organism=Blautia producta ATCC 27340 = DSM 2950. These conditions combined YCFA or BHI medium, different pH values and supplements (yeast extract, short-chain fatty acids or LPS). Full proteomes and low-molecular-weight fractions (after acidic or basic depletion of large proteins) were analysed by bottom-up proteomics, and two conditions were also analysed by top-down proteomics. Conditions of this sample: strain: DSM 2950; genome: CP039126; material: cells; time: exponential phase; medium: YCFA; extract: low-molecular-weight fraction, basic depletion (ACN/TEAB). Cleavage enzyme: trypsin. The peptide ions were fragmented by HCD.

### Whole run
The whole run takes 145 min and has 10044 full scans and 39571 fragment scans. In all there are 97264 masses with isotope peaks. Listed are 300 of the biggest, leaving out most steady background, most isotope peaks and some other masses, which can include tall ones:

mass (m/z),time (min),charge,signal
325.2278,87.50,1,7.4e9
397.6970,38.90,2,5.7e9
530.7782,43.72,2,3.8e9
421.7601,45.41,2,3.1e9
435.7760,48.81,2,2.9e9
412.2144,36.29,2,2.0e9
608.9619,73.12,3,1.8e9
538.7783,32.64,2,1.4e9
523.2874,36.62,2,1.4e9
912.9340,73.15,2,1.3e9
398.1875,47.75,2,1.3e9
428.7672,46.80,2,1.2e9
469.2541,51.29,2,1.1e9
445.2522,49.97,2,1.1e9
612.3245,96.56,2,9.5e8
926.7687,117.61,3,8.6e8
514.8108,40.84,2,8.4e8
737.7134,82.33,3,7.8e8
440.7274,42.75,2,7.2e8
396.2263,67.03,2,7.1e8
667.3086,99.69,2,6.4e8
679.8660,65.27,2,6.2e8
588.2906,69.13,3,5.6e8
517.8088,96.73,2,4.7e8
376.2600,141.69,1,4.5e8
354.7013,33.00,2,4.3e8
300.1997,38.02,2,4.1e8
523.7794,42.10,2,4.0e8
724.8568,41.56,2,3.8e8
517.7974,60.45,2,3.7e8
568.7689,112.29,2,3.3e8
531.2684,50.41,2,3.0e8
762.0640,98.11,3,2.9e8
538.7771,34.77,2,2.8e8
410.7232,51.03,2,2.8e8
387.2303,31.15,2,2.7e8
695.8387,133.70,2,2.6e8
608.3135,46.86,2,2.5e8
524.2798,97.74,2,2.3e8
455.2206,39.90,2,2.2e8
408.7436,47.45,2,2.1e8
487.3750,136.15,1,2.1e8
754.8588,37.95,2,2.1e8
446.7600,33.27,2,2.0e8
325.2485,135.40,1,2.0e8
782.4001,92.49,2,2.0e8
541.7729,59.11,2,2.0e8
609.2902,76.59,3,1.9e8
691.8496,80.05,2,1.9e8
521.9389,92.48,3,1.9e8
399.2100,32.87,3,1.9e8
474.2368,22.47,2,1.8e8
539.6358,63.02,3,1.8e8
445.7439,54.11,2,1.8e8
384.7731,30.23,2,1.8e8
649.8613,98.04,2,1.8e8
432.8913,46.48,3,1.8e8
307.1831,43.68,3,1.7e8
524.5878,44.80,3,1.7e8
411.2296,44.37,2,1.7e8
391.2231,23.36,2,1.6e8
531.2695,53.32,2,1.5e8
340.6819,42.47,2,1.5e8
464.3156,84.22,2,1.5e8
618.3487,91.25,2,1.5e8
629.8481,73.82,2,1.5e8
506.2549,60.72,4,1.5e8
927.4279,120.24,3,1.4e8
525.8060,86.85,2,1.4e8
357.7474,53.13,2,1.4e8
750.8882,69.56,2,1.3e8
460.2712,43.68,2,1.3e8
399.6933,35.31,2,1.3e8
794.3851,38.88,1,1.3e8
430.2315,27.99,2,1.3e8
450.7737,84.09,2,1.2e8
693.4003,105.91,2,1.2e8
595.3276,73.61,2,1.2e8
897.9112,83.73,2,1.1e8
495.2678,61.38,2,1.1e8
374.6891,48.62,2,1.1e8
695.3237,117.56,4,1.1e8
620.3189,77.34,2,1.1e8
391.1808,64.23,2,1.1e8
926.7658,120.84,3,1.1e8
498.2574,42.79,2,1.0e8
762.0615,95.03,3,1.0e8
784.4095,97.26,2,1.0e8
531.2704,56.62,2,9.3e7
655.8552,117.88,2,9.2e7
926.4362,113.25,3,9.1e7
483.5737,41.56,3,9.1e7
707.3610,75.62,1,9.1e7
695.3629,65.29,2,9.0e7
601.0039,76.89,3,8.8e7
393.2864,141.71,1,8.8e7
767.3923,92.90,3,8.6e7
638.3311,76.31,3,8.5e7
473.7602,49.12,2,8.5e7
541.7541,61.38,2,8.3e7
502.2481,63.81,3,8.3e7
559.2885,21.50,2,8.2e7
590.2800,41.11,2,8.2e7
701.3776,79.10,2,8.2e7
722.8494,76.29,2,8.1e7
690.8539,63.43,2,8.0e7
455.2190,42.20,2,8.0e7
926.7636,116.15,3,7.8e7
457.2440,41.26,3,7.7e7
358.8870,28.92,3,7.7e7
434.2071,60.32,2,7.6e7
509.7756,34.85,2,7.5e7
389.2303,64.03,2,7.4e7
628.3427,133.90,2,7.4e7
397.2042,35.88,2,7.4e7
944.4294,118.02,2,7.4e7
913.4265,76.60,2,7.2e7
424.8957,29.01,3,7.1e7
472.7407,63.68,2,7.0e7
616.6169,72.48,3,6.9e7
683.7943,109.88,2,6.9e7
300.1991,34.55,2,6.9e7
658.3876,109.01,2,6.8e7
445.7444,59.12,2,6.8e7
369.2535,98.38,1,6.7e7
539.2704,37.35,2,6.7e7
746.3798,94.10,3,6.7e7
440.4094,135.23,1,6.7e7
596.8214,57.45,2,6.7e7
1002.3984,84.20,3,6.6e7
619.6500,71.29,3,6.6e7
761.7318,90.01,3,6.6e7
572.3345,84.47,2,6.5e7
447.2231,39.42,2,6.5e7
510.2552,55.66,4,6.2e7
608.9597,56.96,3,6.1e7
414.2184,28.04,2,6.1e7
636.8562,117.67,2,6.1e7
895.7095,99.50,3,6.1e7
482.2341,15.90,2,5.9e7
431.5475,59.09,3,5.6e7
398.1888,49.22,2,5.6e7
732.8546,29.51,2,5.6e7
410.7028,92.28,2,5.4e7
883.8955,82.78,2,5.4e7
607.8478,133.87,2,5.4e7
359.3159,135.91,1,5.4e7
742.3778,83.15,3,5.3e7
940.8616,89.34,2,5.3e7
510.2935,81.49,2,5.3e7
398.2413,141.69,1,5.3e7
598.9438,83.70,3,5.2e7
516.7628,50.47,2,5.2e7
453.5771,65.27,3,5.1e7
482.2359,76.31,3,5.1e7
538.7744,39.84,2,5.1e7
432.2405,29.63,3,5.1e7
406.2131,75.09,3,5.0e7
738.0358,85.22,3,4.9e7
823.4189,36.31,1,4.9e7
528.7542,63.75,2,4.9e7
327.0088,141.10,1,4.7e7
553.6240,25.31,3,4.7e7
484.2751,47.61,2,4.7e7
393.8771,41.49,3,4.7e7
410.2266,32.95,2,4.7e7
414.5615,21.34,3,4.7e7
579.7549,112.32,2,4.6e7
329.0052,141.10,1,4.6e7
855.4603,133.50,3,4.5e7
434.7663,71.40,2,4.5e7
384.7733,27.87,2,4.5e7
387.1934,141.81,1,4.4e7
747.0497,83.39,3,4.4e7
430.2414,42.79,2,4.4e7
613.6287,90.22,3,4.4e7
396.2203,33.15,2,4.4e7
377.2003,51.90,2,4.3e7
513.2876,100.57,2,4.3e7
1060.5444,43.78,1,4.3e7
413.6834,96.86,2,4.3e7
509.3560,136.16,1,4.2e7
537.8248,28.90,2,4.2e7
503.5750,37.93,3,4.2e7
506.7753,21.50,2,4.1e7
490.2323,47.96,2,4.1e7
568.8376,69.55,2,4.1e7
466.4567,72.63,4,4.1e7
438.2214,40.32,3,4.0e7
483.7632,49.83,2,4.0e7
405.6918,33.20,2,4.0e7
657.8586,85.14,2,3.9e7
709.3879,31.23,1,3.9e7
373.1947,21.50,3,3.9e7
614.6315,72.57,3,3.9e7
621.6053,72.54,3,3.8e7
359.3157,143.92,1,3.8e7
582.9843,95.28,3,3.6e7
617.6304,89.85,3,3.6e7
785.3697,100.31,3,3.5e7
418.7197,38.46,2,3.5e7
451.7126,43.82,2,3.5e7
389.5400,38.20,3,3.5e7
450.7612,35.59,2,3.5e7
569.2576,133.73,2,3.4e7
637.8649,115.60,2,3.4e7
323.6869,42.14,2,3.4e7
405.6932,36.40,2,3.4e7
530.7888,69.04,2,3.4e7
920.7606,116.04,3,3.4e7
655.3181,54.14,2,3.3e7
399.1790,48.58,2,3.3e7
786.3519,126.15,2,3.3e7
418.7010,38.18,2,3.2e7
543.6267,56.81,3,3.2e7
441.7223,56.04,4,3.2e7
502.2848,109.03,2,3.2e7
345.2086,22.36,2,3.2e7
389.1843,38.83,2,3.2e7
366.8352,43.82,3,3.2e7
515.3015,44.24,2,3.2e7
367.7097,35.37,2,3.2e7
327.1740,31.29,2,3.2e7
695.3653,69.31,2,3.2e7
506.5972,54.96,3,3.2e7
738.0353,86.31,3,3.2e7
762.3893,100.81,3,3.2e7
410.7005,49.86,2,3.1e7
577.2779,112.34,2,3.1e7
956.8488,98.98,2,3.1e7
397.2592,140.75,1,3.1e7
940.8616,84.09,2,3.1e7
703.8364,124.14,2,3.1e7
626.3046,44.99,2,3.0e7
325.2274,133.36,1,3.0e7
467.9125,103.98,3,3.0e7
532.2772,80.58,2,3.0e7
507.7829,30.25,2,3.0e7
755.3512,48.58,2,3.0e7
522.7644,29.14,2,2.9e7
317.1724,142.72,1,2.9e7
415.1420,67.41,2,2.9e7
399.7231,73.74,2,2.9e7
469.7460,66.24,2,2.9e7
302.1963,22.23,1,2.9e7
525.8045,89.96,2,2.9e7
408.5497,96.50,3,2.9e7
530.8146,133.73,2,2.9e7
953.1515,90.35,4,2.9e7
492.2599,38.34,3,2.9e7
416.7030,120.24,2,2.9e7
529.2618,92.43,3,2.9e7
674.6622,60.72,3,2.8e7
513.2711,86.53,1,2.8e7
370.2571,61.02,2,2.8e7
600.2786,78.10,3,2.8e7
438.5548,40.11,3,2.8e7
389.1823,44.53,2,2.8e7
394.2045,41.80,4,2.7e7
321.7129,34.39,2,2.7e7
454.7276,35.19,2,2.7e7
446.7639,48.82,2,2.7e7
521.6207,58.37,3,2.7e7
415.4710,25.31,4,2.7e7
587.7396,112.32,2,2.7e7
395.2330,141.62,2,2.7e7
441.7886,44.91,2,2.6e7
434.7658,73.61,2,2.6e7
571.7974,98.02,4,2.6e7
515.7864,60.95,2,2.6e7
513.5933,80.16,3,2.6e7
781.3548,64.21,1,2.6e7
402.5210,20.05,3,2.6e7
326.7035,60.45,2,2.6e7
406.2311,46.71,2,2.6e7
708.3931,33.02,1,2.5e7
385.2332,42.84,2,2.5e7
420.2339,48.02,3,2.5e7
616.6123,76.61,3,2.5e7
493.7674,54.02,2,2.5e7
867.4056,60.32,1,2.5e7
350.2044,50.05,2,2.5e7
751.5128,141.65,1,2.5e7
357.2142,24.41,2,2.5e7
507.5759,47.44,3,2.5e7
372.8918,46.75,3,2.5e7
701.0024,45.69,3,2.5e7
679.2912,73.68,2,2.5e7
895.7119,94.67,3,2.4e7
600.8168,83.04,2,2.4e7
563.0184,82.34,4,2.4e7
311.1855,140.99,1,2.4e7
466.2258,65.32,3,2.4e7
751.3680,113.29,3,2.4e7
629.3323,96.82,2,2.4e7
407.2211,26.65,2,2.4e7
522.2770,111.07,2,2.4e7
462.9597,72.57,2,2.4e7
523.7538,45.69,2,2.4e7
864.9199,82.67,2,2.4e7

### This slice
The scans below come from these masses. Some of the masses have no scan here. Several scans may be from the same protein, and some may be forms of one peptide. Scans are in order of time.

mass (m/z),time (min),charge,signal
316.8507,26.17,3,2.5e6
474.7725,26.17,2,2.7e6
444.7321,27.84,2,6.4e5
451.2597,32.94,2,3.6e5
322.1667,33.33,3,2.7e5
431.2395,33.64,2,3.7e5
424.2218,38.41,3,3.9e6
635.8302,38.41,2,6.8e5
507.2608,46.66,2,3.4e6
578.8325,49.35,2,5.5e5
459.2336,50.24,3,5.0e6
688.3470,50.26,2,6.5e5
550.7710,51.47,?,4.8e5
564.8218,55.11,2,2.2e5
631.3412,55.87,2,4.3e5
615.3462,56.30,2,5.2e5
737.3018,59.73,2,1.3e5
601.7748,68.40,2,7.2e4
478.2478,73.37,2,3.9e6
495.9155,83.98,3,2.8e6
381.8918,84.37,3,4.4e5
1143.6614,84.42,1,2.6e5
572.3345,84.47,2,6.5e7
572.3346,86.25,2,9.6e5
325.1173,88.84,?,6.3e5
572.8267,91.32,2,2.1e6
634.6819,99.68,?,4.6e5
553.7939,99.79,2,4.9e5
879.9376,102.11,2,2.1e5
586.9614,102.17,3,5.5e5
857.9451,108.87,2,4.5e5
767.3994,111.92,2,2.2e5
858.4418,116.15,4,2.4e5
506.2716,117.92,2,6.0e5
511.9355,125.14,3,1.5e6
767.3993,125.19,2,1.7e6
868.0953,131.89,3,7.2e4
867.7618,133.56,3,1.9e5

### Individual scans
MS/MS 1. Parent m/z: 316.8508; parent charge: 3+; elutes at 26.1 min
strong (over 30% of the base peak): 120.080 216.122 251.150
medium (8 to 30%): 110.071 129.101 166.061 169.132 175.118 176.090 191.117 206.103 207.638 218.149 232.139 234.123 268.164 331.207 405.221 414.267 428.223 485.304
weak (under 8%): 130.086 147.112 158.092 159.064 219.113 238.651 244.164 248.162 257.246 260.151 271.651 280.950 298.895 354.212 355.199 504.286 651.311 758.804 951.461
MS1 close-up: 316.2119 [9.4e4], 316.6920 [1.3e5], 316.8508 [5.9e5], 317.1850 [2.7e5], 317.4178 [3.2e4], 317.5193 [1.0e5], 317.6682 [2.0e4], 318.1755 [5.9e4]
Leading candidate: IHPGVNVGR - 95%
Annotation: 251.150: b2, 232.139: y2, 428.223: y4-NH3, 331.207: y3, 405.221: b4, 110.071: Imm-H, 175.118: y1, 504.286: b5, 158.092: y1-NH3

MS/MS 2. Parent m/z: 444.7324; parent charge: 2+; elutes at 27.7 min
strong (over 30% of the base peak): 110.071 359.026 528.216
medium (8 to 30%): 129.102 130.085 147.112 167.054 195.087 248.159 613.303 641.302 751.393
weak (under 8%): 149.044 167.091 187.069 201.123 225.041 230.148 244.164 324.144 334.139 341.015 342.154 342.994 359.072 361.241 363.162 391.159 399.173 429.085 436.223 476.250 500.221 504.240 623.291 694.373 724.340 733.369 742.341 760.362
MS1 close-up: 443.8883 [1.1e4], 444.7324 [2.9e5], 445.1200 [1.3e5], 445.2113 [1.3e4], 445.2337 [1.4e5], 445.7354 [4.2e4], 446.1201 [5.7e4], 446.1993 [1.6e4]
Leading candidate: HGFGEITK - 99%
Annotation: 110.071: Imm-H, 528.216: b5, 751.393: y7, 129.102: y1-H2O, 147.112: y1, 248.159: y2, 641.302: b6, 130.085: y1-NH3, 195.087: b2, 613.303: a6, 391.159: internal GFGE, 694.373: y6, 500.221: a5, 230.148: y2-H2O, 399.173: b4, 342.154: b3, 361.241: y3, 724.340: b7-H2O, 167.091: a2, 334.139: internal FGE, 742.341: b7, 324.144: b3-H2O, 623.291: b6-H2O, 187.069: internal GE

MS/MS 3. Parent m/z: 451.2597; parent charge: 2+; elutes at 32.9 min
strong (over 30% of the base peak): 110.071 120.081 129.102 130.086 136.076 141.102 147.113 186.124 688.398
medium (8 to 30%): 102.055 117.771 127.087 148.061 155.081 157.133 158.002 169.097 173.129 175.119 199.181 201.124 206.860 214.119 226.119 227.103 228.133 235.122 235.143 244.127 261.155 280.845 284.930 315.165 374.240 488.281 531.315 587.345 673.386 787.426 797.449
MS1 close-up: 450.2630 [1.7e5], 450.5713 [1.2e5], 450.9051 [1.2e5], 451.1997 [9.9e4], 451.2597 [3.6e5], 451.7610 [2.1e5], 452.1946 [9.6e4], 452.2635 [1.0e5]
Leading candidate: NVTVNINK - 99%
Annotation: 688.398: y6, 129.102: y1-H2O, 186.124: a2, 147.113: y1, 130.086: y1-NH3, 315.165: b3, 261.155: y2, 488.281: y4, 228.133: internal NI, 201.124: internal VT, 214.119: b2, 374.240: y3, 173.129: internal VT-CO, 587.345: y5, 244.127: y2-NH3

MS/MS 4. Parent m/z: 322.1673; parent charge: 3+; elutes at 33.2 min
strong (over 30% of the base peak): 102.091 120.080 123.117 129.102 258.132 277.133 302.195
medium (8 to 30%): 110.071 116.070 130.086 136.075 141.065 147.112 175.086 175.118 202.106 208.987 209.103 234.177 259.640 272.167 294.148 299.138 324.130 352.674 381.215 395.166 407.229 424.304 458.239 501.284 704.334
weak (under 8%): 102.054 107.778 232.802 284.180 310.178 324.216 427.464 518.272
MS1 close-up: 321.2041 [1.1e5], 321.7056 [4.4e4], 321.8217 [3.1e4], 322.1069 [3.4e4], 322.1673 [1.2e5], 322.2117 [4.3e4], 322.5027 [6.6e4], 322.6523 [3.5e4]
Leading candidate: LFGEHAYK - 99%
Annotation: 120.080: Imm-F, 129.102: y1-H2O, 110.071: Imm-H, 704.334: y6, 130.086: y1-NH3, 147.112: y1, 395.166: internal GEHA, 324.130: internal GEH, 259.640: y4++, 136.075: Imm-Y, 352.674: y6++, 381.215: y3, 102.054: Imm-E, 518.272: y4, 310.178: y2

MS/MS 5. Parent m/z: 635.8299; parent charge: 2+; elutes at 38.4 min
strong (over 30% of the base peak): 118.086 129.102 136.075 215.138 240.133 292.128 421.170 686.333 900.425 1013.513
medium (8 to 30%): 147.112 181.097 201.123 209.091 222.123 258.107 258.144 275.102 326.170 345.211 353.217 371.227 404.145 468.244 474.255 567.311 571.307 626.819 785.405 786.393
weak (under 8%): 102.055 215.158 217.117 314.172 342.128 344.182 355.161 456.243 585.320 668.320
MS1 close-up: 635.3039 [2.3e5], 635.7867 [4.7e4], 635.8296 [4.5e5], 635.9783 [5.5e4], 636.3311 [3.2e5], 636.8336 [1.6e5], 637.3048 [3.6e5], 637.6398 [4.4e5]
Leading candidate: EKIDVPDEPTK - 99%
Annotation: 686.333: y6, 240.133: b2-H2O, 129.102: y1-H2O, 900.425: y8, 1013.513: y9, 345.211: y3, 785.405: y7, 371.227: b3, 474.255: y4, 567.311: b5-H2O, 353.217: b3-H2O, 626.819: parent-H2O++, 147.112: y1, 571.307: y10++, 258.144: b2, 468.244: b4-H2O, 585.320: b5, 456.243: y4-H2O, 102.055: a1, 668.320: y6-H2O, 342.128: internal PDE

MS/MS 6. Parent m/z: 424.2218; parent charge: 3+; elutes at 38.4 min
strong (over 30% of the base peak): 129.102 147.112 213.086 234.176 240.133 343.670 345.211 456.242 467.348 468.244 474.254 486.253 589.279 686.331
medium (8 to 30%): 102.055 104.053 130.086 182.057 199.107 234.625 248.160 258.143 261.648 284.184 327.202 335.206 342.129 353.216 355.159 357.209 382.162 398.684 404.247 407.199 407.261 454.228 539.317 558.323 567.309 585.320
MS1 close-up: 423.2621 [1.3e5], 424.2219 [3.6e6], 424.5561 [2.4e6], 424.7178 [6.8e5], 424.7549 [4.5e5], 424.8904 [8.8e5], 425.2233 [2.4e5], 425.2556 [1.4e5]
Same neutral mass as scan 5, at another charge and at about the same time. Shared peaks include scan 5's b2, b5, y1, y3, y4 and y6.
Leading candidate: EKIDVPDEPTK - 99%
Annotation: 686.331: y6, 345.211: y3, 343.670: y6++, 589.279: y5, 468.244: b4-H2O, 129.102: y1-H2O, 486.253: b4, 240.133: b2-H2O, 147.112: y1, 456.242: y4-H2O, 213.086: internal PD, 474.254: y4, 342.129: internal PDE, 248.160: y2, 130.086: y1-NH3, 567.309: b5-H2O, 199.107: internal PT, 353.216: b3-H2O, 258.143: b2, 327.202: y3-H2O, 102.055: a1, 357.209: internal KID, 234.625: b4-H2O++, 585.320: b5

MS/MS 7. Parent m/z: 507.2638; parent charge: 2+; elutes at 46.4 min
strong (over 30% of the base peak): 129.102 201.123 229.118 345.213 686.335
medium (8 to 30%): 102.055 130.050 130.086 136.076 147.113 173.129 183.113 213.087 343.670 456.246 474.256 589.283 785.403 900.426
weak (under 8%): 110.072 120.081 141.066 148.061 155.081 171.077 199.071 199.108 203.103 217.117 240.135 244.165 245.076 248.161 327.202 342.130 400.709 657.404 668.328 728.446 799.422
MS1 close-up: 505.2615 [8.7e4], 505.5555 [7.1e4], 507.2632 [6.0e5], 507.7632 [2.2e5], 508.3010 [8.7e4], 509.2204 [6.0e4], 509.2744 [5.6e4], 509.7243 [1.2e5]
Compared with scan 6, this peptide measures about 257.13 Da lighter. The peaks in common include scan 6's y1, y2, y3, y4, y5, y6 and y6++. Moved by the same mass: scan 6's b4 to 229.118 (b2 here).
Leading candidate: IDVPDEPTK - 90%
Annotation: 686.335: y6, 229.118: b2, 345.213: y3, 129.102: y1-H2O, 201.123: a2, 900.426: y8, 785.403: y7, 147.113: y1, 102.055: Imm-E, 474.256: y4, 456.246: y4-H2O, 343.670: y6++, 589.283: y5, 130.086: y1-NH3, 213.087: internal PD, 342.130: internal PDE, 668.328: y6-H2O, 245.076: internal DE, 199.108: internal PT, 327.202: y3-H2O, 248.161: y2

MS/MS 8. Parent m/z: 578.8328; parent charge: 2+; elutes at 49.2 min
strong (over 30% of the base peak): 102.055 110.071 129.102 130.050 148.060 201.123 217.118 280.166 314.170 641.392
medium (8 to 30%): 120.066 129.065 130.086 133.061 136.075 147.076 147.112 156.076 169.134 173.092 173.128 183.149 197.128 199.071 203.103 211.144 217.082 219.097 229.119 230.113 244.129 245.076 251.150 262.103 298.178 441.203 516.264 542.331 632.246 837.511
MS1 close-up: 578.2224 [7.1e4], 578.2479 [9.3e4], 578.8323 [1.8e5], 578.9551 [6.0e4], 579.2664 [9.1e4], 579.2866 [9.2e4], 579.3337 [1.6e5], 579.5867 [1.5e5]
Leading candidate: KQVSVVPVTAE - 85%
Annotation: 641.392: b6, 148.060: y1, 102.055: Imm-E, 130.050: y1-H2O, 280.166: internal PVT-H2O, 837.511: b8, 516.264: y5, 219.097: y2, 542.331: b5, 298.178: internal PVT

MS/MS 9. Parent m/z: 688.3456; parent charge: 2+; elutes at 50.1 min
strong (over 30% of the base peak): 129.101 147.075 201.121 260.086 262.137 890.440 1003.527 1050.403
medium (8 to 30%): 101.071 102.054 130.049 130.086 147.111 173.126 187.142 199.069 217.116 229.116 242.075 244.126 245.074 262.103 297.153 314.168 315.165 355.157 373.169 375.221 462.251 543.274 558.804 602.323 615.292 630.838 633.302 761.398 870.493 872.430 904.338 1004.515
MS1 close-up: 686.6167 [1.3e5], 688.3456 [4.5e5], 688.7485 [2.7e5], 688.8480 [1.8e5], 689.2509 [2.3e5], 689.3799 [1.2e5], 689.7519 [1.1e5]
Leading candidate: DGSLIEKEELDK - 90%
Annotation: 201.121: internal SL, 890.440: y7, 129.101: y1-H2O, 260.086: b3, 262.137: y2, 1003.527: y8, 355.157: b4-H2O, 147.111: y1, 630.838: y11++, 244.126: y2-H2O, 761.398: y6, 102.054: Imm-E, 173.126: internal SL-CO, 373.169: b4, 229.116: internal LD, 633.302: y5, 872.430: b8, 375.221: y3, 602.323: y10++, 242.075: b3-H2O, 615.292: b6, 130.086: y1-NH3, 558.804: y9++

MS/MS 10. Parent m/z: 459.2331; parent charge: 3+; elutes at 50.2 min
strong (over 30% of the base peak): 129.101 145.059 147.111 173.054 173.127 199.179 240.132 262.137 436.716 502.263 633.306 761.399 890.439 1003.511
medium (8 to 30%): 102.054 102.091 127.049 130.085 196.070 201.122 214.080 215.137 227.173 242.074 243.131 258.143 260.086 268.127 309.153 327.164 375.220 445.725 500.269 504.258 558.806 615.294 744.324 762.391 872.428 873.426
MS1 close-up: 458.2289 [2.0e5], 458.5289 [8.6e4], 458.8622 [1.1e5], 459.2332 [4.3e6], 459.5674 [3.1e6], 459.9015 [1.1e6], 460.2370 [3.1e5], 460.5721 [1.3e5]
Same neutral mass as scan 9, at another charge and at about the same time. The peaks in common include scan 9's y1, y2, y3, y5, y6, y7, y8 and y9++.
Leading candidate: DGSLIEKEELDK - 90%
Annotation: 129.101: y1-H2O, 890.439: y7, 502.263: y8++, 761.399: y6, 436.716: b8++, 147.111: y1, 173.054: b2, 633.306: y5, 173.127: internal SL-CO, 240.132: internal EK-H2O, 199.179: internal LI-CO, 145.059: a2, 262.137: y2, 1003.511: y8, 201.122: internal SL, 130.085: y1-NH3, 375.220: y3, 260.086: b3, 615.294: b6, 102.054: Imm-E, 215.137: internal IE-CO, 243.131: internal IE, 558.806: y9++, 504.258: y4, 445.725: y7++, 242.074: b3-H2O, 258.143: internal EK, 873.426: b8 M+1, 872.428: b8, 227.173: internal LI, 500.269: internal IEKE

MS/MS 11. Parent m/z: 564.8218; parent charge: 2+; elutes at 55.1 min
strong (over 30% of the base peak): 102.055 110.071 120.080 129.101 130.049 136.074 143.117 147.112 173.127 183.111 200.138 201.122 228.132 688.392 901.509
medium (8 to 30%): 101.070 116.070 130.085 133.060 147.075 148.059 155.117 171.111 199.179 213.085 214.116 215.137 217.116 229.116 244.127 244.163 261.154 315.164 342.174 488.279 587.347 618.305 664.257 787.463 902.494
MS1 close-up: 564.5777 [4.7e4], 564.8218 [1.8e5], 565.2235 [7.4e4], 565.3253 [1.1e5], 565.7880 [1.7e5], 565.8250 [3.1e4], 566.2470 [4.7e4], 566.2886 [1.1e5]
Compared with scan 3, this peptide measures about 227.12 Da heavier. Recurring here: that scan's y1, y2, y4, y5 and y6.
Leading candidate: NLNVTVNINK - 99%
Annotation: 200.138: a2, 129.101: y1-H2O, 228.132: b2, 901.509: y8, 147.112: y1, 688.392: y6, 244.127: y2-NH3, 130.085: y1-NH3, 315.164: internal NVT, 261.154: y2, 488.279: y4, 342.174: b3, 587.347: y5, 787.463: y7

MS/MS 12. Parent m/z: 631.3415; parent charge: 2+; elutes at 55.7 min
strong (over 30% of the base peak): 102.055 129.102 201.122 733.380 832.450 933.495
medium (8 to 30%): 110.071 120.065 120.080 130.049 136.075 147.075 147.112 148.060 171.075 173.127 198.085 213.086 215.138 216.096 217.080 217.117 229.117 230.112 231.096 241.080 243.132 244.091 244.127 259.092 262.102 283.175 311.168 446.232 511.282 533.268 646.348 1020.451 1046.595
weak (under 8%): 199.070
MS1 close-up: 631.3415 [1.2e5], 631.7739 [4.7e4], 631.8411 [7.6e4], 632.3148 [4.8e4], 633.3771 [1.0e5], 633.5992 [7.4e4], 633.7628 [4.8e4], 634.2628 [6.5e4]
Leading candidate: GGTLTVSLSSSPR - 99%
Annotation: 733.380: y7, 933.495: y9, 832.450: y8, 216.096: b3, 533.268: y5, 646.348: y6, 262.102: internal SSS, 244.091: internal SSS-H2O, 311.168: b4-H2O, 511.282: b6-H2O, 198.085: b3-H2O, 446.232: y4

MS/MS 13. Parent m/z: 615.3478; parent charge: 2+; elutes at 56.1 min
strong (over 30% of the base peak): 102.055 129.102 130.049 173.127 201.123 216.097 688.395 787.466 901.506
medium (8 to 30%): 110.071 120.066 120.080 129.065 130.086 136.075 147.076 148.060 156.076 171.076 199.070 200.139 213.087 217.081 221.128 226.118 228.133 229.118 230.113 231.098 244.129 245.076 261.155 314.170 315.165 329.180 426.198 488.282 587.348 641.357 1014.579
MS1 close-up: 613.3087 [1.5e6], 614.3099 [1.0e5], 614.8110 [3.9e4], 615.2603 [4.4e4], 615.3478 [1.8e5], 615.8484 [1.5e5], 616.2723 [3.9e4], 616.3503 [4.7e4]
Relative to scan 11, the neutral mass is about 101.05 Da heavier. Shared peaks include scan 11's y2, y4, y5, y6, y7 and y8. Shifted by that mass: that scan's b2 to 329.180 (b3 here).
Leading candidate: TNLNVTVNINK - 99%
Annotation: 216.097: b2, 688.395: y6, 201.123: internal VT, 129.102: y1-H2O, 901.506: y8, 787.466: y7, 173.127: internal VT-CO, 244.129: y2-NH3, 488.282: y4, 587.348: y5, 261.155: y2, 329.180: b3, 228.133: internal NL, 1014.579: y9, 199.070: b2-NH3, 130.086: y1-NH3, 426.198: b4-NH3, 200.139: internal NL-CO, 315.165: internal NVT

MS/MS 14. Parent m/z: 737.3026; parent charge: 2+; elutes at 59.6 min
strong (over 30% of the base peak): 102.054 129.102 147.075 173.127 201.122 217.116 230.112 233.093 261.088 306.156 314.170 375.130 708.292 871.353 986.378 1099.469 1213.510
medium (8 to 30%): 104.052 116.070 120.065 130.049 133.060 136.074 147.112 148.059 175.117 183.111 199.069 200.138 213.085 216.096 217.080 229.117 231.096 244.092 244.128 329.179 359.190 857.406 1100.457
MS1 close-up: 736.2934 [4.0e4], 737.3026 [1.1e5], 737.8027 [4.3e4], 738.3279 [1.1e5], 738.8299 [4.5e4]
Leading candidate: MENIDYGETDMR - 99%
Annotation: 986.378: y8, 871.353: y7, 201.122: internal ID-CO, 306.156: y2, 375.130: b3, 708.292: y6, 102.054: Imm-E, 1213.510: y10, 261.088: b2, 233.093: a2, 1099.469: y9, 231.096: internal ET, 104.052: Imm-M, 229.117: internal ID, 244.092: internal EN, 175.117: y1, 213.085: internal ET-H2O, 136.074: Imm-Y, 217.080: internal TD, 216.096: internal EN-CO, 199.069: internal TD-H2O

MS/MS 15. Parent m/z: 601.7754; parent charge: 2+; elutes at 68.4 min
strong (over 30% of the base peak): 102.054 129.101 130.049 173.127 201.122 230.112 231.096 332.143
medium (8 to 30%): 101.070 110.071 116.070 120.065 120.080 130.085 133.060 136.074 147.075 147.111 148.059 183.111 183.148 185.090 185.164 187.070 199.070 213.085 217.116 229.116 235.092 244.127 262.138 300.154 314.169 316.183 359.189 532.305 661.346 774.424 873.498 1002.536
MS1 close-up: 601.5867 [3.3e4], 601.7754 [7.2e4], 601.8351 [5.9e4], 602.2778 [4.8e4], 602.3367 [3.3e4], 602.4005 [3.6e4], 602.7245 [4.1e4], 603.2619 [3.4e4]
Leading candidate: unassigned

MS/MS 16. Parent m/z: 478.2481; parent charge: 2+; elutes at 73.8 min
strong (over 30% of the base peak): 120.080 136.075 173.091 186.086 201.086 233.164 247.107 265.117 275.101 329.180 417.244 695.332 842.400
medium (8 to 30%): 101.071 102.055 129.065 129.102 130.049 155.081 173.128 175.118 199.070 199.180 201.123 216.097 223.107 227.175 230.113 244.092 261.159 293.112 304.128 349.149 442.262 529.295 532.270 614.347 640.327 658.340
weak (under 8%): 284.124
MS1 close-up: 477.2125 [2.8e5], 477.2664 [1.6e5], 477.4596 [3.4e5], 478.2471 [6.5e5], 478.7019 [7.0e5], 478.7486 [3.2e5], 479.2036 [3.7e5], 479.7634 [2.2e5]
Leading candidate: LFYDLER - 98%
Annotation: 695.332: y5, 120.080: Imm-F, 233.164: a2, 136.075: Imm-Y, 417.244: y3, 842.400: y6, 102.055: Imm-E, 532.270: y4, 175.118: y1, 261.159: b2

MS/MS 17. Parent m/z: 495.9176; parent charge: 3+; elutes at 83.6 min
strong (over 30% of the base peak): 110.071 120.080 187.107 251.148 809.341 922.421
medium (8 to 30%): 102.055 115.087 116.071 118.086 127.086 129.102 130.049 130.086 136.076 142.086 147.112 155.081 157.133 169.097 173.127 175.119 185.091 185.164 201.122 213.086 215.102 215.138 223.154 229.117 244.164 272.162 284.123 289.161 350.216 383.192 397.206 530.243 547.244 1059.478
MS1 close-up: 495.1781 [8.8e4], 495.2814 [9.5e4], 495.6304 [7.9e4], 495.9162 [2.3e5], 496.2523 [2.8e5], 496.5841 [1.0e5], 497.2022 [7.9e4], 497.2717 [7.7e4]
Leading candidate: DVVIHIFDEENR - 99%
Annotation: 187.107: a2, 110.071: Imm-H, 809.341: y6, 922.421: y7, 120.080: Imm-F, 251.148: internal IH, 102.055: Imm-E, 350.216: internal VIH, 215.102: b2, 530.243: y8++, 1059.478: y8, 289.161: y2, 223.154: internal IH-CO, 175.119: y1, 547.244: y4

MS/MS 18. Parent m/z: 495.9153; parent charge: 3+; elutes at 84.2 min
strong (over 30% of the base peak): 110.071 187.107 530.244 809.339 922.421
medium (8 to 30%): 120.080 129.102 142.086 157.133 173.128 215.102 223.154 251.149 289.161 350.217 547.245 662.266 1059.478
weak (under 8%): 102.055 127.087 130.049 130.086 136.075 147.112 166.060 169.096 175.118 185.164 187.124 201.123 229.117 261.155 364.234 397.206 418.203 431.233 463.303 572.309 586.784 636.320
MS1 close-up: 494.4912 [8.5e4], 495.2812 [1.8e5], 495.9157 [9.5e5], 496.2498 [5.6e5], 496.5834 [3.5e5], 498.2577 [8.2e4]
Same precursor as scan 17. Shared peaks include scan 17's b2, y1, y2, y4, y6, y7, y8 and y8++.
Leading candidate: DVVIHIFDEENR - 99%
Annotation: 187.107: a2, 809.339: y6, 922.421: y7, 110.071: Imm-H, 530.244: y8++, 350.217: internal VIH, 251.149: internal IH, 223.154: internal IH-CO, 547.245: y4, 662.266: y5, 1059.478: y8, 215.102: b2, 120.080: Imm-F, 289.161: y2, 102.055: Imm-E, 364.234: internal IHI, 175.118: y1, 418.203: y3, 636.320: y10++, 586.784: y9++, 463.303: internal VIHI

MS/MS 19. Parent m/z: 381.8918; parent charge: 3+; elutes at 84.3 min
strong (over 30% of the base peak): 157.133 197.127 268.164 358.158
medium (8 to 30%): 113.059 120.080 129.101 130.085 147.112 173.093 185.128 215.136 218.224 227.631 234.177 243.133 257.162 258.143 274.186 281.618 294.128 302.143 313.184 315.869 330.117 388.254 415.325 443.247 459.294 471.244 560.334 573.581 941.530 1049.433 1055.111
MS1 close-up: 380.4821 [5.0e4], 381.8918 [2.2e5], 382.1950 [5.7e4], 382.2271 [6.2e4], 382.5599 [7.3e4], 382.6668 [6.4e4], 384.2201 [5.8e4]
Leading candidate: IEDLITALQK - 99%
Annotation: 358.158: b3, 560.334: y5, 443.247: a4, 388.254: y3, 459.294: y4, 258.143: y2-NH3, 129.101: y1-H2O, 471.244: b4, 243.133: b2, 147.112: y1, 313.184: internal ALQ, 215.136: a2, 130.085: y1-NH3, 257.162: y2-H2O

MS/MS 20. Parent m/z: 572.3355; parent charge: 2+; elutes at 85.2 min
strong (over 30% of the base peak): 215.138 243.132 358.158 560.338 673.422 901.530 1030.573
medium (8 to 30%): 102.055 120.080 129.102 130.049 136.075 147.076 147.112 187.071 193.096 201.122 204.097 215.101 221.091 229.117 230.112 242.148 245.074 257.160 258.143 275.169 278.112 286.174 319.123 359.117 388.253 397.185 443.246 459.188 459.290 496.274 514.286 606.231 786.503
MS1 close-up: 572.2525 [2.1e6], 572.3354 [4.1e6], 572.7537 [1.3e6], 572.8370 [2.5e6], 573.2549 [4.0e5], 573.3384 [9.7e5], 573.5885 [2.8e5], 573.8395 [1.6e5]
The same neutral mass as scan 19, in a different charge state. Shared peaks include scan 19's b2, b3, y1, y3, y4 and y5.
Leading candidate: IEDLITALQK - 99%
Annotation: 215.138: a2, 901.530: y8, 358.158: b3, 560.338: y5, 673.422: y6, 243.132: b2, 1030.573: y9, 388.253: y3, 786.503: y7, 459.290: y4, 275.169: y2, 258.143: y2-NH3, 245.074: internal ED, 443.246: internal DLIT, 102.055: Imm-E, 257.160: y2-H2O, 242.148: internal LQ, 201.122: internal DL-CO, 147.112: y1, 286.174: internal ITA, 129.102: y1-H2O, 229.117: internal DL

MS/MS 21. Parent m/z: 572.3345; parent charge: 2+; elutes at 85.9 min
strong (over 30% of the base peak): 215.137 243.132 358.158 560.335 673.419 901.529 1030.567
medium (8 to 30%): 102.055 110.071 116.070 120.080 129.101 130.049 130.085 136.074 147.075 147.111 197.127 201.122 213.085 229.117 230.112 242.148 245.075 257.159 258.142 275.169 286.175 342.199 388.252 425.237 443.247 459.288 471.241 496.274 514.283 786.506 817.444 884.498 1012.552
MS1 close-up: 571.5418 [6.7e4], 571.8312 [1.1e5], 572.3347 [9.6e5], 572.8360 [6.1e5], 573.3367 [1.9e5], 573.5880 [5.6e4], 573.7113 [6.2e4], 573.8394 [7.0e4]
The same neutral mass as scan 19, in a different charge state, but 2 min later. Recurring here: scan 19's b2, b3, b4, y1, y3, y4 and y5.
Leading candidate: IEDLITALQK - 99%
Annotation: 215.137: a2, 901.529: y8, 358.158: b3, 560.335: y5, 243.132: b2, 673.419: y6, 1030.567: y9, 388.252: y3, 786.506: y7, 129.101: y1-H2O, 102.055: Imm-E, 275.169: y2, 258.142: y2-NH3, 201.122: internal DL-CO, 459.288: y4, 443.247: a4, 147.111: y1, 245.075: internal ED, 286.175: internal ITA, 229.117: internal DL, 342.199: internal DLI, 471.241: b4, 242.148: internal LQ, 1012.552: y9-H2O, 884.498: y8-NH3, 130.085: y1-NH3, 257.159: y2-H2O

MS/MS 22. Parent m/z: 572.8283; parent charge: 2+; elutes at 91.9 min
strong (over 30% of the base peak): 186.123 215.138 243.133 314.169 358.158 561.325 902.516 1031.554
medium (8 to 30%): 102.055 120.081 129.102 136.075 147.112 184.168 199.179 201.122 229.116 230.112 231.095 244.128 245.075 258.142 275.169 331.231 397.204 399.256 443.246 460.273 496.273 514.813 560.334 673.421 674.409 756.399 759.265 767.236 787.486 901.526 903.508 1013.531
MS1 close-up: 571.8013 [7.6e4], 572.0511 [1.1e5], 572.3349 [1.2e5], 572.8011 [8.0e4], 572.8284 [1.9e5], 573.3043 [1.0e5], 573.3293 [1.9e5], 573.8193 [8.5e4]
Relative to scan 20, this peptide measures about 0.99 Da heavier. Recurring here: that scan's b2, b3 and y1. Shifted by that mass: that scan's y4 to 460.273, y5 to 561.325, y6 to 674.409, y7 to 787.486, y8 to 902.516.
Leading candidate: IEDLITALQ[Deamidated]K - 60%
Annotation: 215.138: a2, 902.516: y8, 243.133: b2, 358.158: b3, 314.169: internal ALQ[Deamidated], 561.325: y5, 1031.554: y9, 201.122: internal DL-CO, 102.055: Imm-E, 674.409: y6, 399.256: internal LITA, 129.102: y1-H2O, 147.112: y1, 258.142: y2-H2O, 460.273: y4, 787.486: y7, 229.116: internal DL, 245.075: internal ED, 756.399: b7, 443.246: y4-NH3, 1013.531: y9-H2O

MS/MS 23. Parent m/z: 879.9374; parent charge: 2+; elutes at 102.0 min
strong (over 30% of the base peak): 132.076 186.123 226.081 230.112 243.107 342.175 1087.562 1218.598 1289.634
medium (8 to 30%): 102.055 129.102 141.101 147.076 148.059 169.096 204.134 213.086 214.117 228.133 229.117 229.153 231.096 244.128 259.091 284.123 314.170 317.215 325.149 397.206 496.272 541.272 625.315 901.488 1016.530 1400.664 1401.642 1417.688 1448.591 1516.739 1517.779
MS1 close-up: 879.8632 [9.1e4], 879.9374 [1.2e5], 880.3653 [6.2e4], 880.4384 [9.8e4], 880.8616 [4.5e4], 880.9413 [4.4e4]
Leading candidate: NQVQAMADNVEEILGK - 99%
Annotation: 243.107: b2, 186.123: y2-H2O, 1289.634: y12, 342.175: b3, 1218.598: y11, 226.081: b2-NH3, 1087.562: y10, 1417.688: y13, 231.096: internal EE-CO, 1400.664: y13-NH3, 317.215: y3, 214.117: internal NV, 1016.530: y9, 541.272: b5, 259.091: internal EE, 129.102: y1-H2O, 1516.739: y14, 102.055: Imm-E, 204.134: y2, 229.117: internal VE, 228.133: internal QV, 901.488: y8, 325.149: b3-NH3

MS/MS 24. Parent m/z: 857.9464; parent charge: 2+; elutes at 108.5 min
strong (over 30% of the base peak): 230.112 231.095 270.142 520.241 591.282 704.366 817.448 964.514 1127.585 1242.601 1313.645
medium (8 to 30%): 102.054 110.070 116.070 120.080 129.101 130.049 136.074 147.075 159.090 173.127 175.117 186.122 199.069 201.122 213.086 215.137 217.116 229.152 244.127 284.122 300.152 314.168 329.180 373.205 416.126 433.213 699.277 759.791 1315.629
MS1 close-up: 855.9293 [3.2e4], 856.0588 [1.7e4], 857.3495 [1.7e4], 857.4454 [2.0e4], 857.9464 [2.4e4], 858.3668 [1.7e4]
Leading candidate: VSTLADYFIIASGSNR at M+1 - 99%
Annotation: 964.514: y9, 1242.601: y11, 817.448: y8, 1313.645: y12, 704.366: y7, 270.142: b3-H2O, 591.282: y6, 520.241: y5, 1127.585: y10, 136.074: Imm-Y, 215.137: internal TL, 329.180: internal IASG, 120.080: Imm-F, 433.213: y4, 175.117: y1, 300.152: internal LAD, 373.205: internal STLA

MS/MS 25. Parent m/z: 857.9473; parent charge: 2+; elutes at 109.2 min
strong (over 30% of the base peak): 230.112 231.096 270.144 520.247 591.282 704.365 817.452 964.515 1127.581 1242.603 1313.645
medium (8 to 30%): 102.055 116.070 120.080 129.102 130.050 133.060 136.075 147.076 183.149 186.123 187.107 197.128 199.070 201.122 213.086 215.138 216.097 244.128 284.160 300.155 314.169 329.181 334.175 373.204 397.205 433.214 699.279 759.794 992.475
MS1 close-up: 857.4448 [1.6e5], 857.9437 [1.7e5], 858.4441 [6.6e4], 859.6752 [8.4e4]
Leading candidate: VSTLADYFIIASGSNR at M+1 - 99%
Annotation: 1242.603: y11, 1313.645: y12, 704.365: y7, 591.282: y6, 817.452: y8, 964.515: y9, 1127.581: y10, 270.144: b3-H2O, 520.247: y5, 433.214: y4, 136.075: Imm-Y, 215.138: internal TL, 216.097: internal ASG, 329.181: internal IASG, 300.155: internal LAD, 197.128: internal TL-H2O, 120.080: Imm-F, 373.204: internal STLA, 187.107: b2

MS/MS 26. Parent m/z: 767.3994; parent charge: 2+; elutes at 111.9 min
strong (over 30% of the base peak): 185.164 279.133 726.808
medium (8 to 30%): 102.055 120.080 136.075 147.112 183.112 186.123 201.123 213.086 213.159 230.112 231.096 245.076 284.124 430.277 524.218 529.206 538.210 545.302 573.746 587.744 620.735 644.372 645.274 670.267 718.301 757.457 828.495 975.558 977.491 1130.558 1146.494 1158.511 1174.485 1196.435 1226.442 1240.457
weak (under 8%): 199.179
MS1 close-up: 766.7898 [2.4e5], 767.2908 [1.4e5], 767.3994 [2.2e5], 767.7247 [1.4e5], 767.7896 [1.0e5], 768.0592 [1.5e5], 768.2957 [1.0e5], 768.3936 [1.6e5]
Leading candidate: GGDDTLFALVDGVVR - 90%
Annotation: 975.558: y9, 828.495: y8, 644.372: y6, 430.277: y4, 757.457: y7, 545.302: y5, 120.080: Imm-F

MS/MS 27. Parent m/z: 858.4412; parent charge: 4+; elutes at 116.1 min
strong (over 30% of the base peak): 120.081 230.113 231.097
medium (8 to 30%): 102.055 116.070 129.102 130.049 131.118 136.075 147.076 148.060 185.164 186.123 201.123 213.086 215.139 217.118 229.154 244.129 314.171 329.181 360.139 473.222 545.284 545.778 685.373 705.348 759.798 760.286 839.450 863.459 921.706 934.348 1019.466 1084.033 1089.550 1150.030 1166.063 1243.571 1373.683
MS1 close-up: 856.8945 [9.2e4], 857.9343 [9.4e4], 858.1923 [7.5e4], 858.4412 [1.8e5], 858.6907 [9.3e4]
Leading candidate: IVTEELPGIFYSNENVIHGLNPEVQDFVQK at M+2 - 55%
Annotation: 120.081: Imm-F, 136.075: Imm-Y, 185.164: a2, 1373.683: y12, 839.450: b8, 685.373: b6, 1089.550: y9, 129.102: y1-H2O, 360.139: internal TEE, 102.055: Imm-E, 473.222: internal TEEL, 1084.033: y19++, 863.459: y7, 545.284: y9++

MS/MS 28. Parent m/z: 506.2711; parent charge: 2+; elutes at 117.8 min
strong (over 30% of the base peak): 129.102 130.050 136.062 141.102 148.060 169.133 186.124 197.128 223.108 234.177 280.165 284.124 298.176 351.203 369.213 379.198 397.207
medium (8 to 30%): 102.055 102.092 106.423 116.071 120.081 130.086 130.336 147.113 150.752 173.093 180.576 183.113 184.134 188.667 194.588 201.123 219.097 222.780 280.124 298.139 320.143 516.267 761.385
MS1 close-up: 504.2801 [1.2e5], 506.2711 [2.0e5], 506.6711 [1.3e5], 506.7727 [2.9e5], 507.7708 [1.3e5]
Compared with scan 8, this peptide measures about 145.12 Da lighter. Shared peaks include that scan's y1, y2 and y5. Moved by the same mass: that scan's b5 to 397.207 (b4 here).
Leading candidate: [Gln->pyro-Glu]-QVSVVPVTAE - 90%
Annotation: 148.060: y1, 397.207: b4, 369.213: a4, 379.198: b4-H2O, 280.165: internal PVT-H2O, 298.176: internal PVT, 130.050: y1-H2O, 183.113: a2, 102.055: Imm-E, 516.267: y5, 320.143: y3, 298.139: b3, 219.097: y2

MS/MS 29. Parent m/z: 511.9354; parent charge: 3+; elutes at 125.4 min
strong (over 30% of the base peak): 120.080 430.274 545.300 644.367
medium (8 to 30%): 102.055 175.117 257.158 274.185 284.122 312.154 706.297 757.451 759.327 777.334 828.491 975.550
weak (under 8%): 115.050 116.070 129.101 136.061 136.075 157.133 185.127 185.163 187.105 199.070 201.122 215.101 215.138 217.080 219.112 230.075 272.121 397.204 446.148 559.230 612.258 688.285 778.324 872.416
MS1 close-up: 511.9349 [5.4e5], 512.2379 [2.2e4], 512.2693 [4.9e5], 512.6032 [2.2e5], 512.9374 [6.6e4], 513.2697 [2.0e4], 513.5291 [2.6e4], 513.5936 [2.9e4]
The same neutral mass as scan 26, at another charge, but 13 min later. The peaks in common include that scan's y4, y5, y6, y7, y8 and y9.
Leading candidate: GGDDTLFALVDGVVR - 99%
Annotation: 545.300: y5, 430.274: y4, 644.367: y6, 120.080: Imm-F, 757.451: y7, 828.491: y8, 175.117: y1, 777.334: b8, 759.327: b8-H2O, 257.158: y2-NH3, 274.185: y2, 706.297: b7, 975.550: y9, 272.121: internal VDG, 559.230: b6, 872.416: b9-H2O, 446.148: b5, 199.070: internal DT-H2O, 115.050: b2, 187.105: internal VD-CO, 185.127: internal AL, 215.138: internal TL, 157.133: internal AL-CO, 217.080: internal DT, 230.075: b3, 215.101: internal VD, 688.285: b7-H2O, 219.112: internal FA

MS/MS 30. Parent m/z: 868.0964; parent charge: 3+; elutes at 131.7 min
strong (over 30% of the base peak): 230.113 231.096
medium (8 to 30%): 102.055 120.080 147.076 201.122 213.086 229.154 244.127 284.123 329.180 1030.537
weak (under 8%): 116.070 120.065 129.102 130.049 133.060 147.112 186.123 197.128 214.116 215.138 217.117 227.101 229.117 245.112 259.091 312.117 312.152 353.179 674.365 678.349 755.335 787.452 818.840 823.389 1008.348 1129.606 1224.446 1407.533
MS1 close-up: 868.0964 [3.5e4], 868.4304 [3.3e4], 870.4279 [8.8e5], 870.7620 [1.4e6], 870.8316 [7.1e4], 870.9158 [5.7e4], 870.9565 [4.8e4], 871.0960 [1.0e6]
Leading candidate: EIGALGN[Deamidated]GQGFSNPEVDQLLDDALK at M+1 - 80%; EIGALGNGQGFSN[Deamidated]PEVDQLLDDALK at M+1 - 5%
Annotation under the best match: 120.080: Imm-F, 1030.537: y9, 102.055: a1, 215.138: a2, 129.102: y1-H2O, 1129.606: y10, 678.349: y12++, 787.452: y7, 674.365: y6, 823.389: b9-H2O, 353.179: b4-H2O, 147.112: y1

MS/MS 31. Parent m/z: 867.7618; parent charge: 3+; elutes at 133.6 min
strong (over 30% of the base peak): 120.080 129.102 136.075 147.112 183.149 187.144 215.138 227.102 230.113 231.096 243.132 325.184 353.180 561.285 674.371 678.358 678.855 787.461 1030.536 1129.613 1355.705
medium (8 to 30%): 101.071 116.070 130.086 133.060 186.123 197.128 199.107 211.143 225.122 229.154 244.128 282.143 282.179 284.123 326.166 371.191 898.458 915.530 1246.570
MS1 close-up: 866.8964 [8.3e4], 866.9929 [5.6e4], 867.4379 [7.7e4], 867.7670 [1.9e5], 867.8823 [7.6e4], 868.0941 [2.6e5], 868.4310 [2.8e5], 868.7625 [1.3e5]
Leading candidate: EIGALGN[Deamidated]GQGFSNPEVDQLLDDALK - 70%; EIGALGNGQGFSN[Deamidated]PEVDQLLDDALK - 15%
Annotation under the best match: 120.080: Imm-F, 1030.536: y9, 1355.705: y12, 215.138: a2, 674.371: y6, 227.102: internal PE, 1129.613: y10, 561.285: y5, 353.180: b4-H2O, 147.112: y1, 243.132: b2, 129.102: y1-H2O, 787.461: y7, 678.855: y12++ M+1, 678.358: y12++, 1246.570: b13, 101.071: Imm-Q, 199.107: internal PE-CO, 915.530: y8, 130.086: y1-NH3, 371.191: b4, 282.143: b3-H2O, 225.122: b2-H2O

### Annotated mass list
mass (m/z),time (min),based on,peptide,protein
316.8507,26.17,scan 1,IHPGVNVGR,rpmA
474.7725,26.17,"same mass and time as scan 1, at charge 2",IHPGVNVGR,rpmA
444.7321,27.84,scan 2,HGFGEITK,fabF
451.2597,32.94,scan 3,NVTVNINK,ABC transporter substrate-binding protein (A0ABX6J9S9)
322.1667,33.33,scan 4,LFGEHAYK,fabF
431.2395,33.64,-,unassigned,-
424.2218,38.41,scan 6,EKIDVPDEPTK,ABC transporter substrate-binding protein (A0ABX6J9S9)
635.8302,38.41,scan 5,EKIDVPDEPTK,ABC transporter substrate-binding protein (A0ABX6J9S9)
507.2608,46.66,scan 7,IDVPDEPTK,ABC transporter substrate-binding protein (A0ABX6J9S9)
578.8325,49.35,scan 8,KQVSVVPVTAE,rpmA
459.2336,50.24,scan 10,DGSLIEKEELDK,rsfS
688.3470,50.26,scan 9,DGSLIEKEELDK,rsfS
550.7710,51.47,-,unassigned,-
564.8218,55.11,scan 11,NLNVTVNINK,ABC transporter substrate-binding protein (A0ABX6J9S9)
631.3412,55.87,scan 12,GGTLTVSLSSSPR,ABC transporter substrate-binding protein (A0ABX6J9S9)
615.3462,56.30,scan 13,TNLNVTVNINK,ABC transporter substrate-binding protein (A0ABX6J9S9)
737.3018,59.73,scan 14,MENIDYGETDMR,rpoB
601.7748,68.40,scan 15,unassigned,-
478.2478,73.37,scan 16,LFYDLER,rsfS
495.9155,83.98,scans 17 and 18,DVVIHIFDEENR,rsfS
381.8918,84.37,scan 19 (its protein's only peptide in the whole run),IEDLITALQK,DUF4366 domain-containing protein (A0ABX6JCS5) (rests on one peptide)
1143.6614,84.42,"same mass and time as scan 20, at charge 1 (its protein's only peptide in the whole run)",IEDLITALQK,DUF4366 domain-containing protein (A0ABX6JCS5) (rests on one peptide)
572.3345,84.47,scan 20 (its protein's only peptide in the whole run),IEDLITALQK,DUF4366 domain-containing protein (A0ABX6JCS5) (rests on one peptide)
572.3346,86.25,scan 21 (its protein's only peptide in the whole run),IEDLITALQK,DUF4366 domain-containing protein (A0ABX6JCS5) (rests on one peptide)
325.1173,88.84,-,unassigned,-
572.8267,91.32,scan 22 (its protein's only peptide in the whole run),IEDLITALQ[Deamidated]K (uncertain),"DUF4366 domain-containing protein (A0ABX6JCS5), if the peptide is right (rests on one peptide)"
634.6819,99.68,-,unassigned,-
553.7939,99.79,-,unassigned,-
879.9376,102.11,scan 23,NQVQAMADNVEEILGK,rsfS
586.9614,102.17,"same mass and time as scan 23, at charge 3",NQVQAMADNVEEILGK,rsfS
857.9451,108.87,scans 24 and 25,VSTLADYFIIASGSNR at M+1,rsfS
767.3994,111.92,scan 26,GGDDTLFALVDGVVR,rpmA
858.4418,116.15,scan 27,IVTEELPGIFYSNENVIHGLNPEVQDFVQK at M+2 (uncertain),"ABC transporter substrate-binding protein (A0ABX6J9S9), if the peptide is right"
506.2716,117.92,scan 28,[Gln->pyro-Glu]-QVSVVPVTAE,rpmA
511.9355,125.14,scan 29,GGDDTLFALVDGVVR,rpmA
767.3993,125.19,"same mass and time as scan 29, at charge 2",GGDDTLFALVDGVVR,rpmA
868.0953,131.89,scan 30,EIGALGN[Deamidated]GQGFSNPEVDQLLDDALK at M+1 (uncertain),ABC transporter substrate-binding protein (A0ABX6J9S9)
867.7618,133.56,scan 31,EIGALGN[Deamidated]GQGFSNPEVDQLLDDALK (uncertain),ABC transporter substrate-binding protein (A0ABX6J9S9)

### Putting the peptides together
- Scans 1, 8, 26, 28 and 29: 4 peptides of Large ribosomal subunit protein bL27 (rpmA, A0ABX6J331). These scans cover residues 53-76 and 85-95 of its 95 residues.
- Scans 2 and 4: 2 peptides of 3-oxoacyl-[acyl-carrier-protein] synthase 2 (fabF, A0ABX6JJK4). These scans cover residues 31-38 and 319-326 of its 411 residues.
- Scans 3, 5, 6, 7, 11, 12, 13, 30 and 31: 7 peptides of ABC transporter substrate-binding protein (GXM18_16025, A0ABX6J9S9). These scans cover residues 54-77, 415-425 and 465-489 of its 553 residues. Scan 27 may belong here too.
- Scans 9, 10, 16, 17, 18, 23, 24 and 25: 5 peptides of Ribosomal silencing factor RsfS (rsfS, A0ABX6J352). These scans cover residues 30-61, 84-102 and 106-117 of its 117 residues.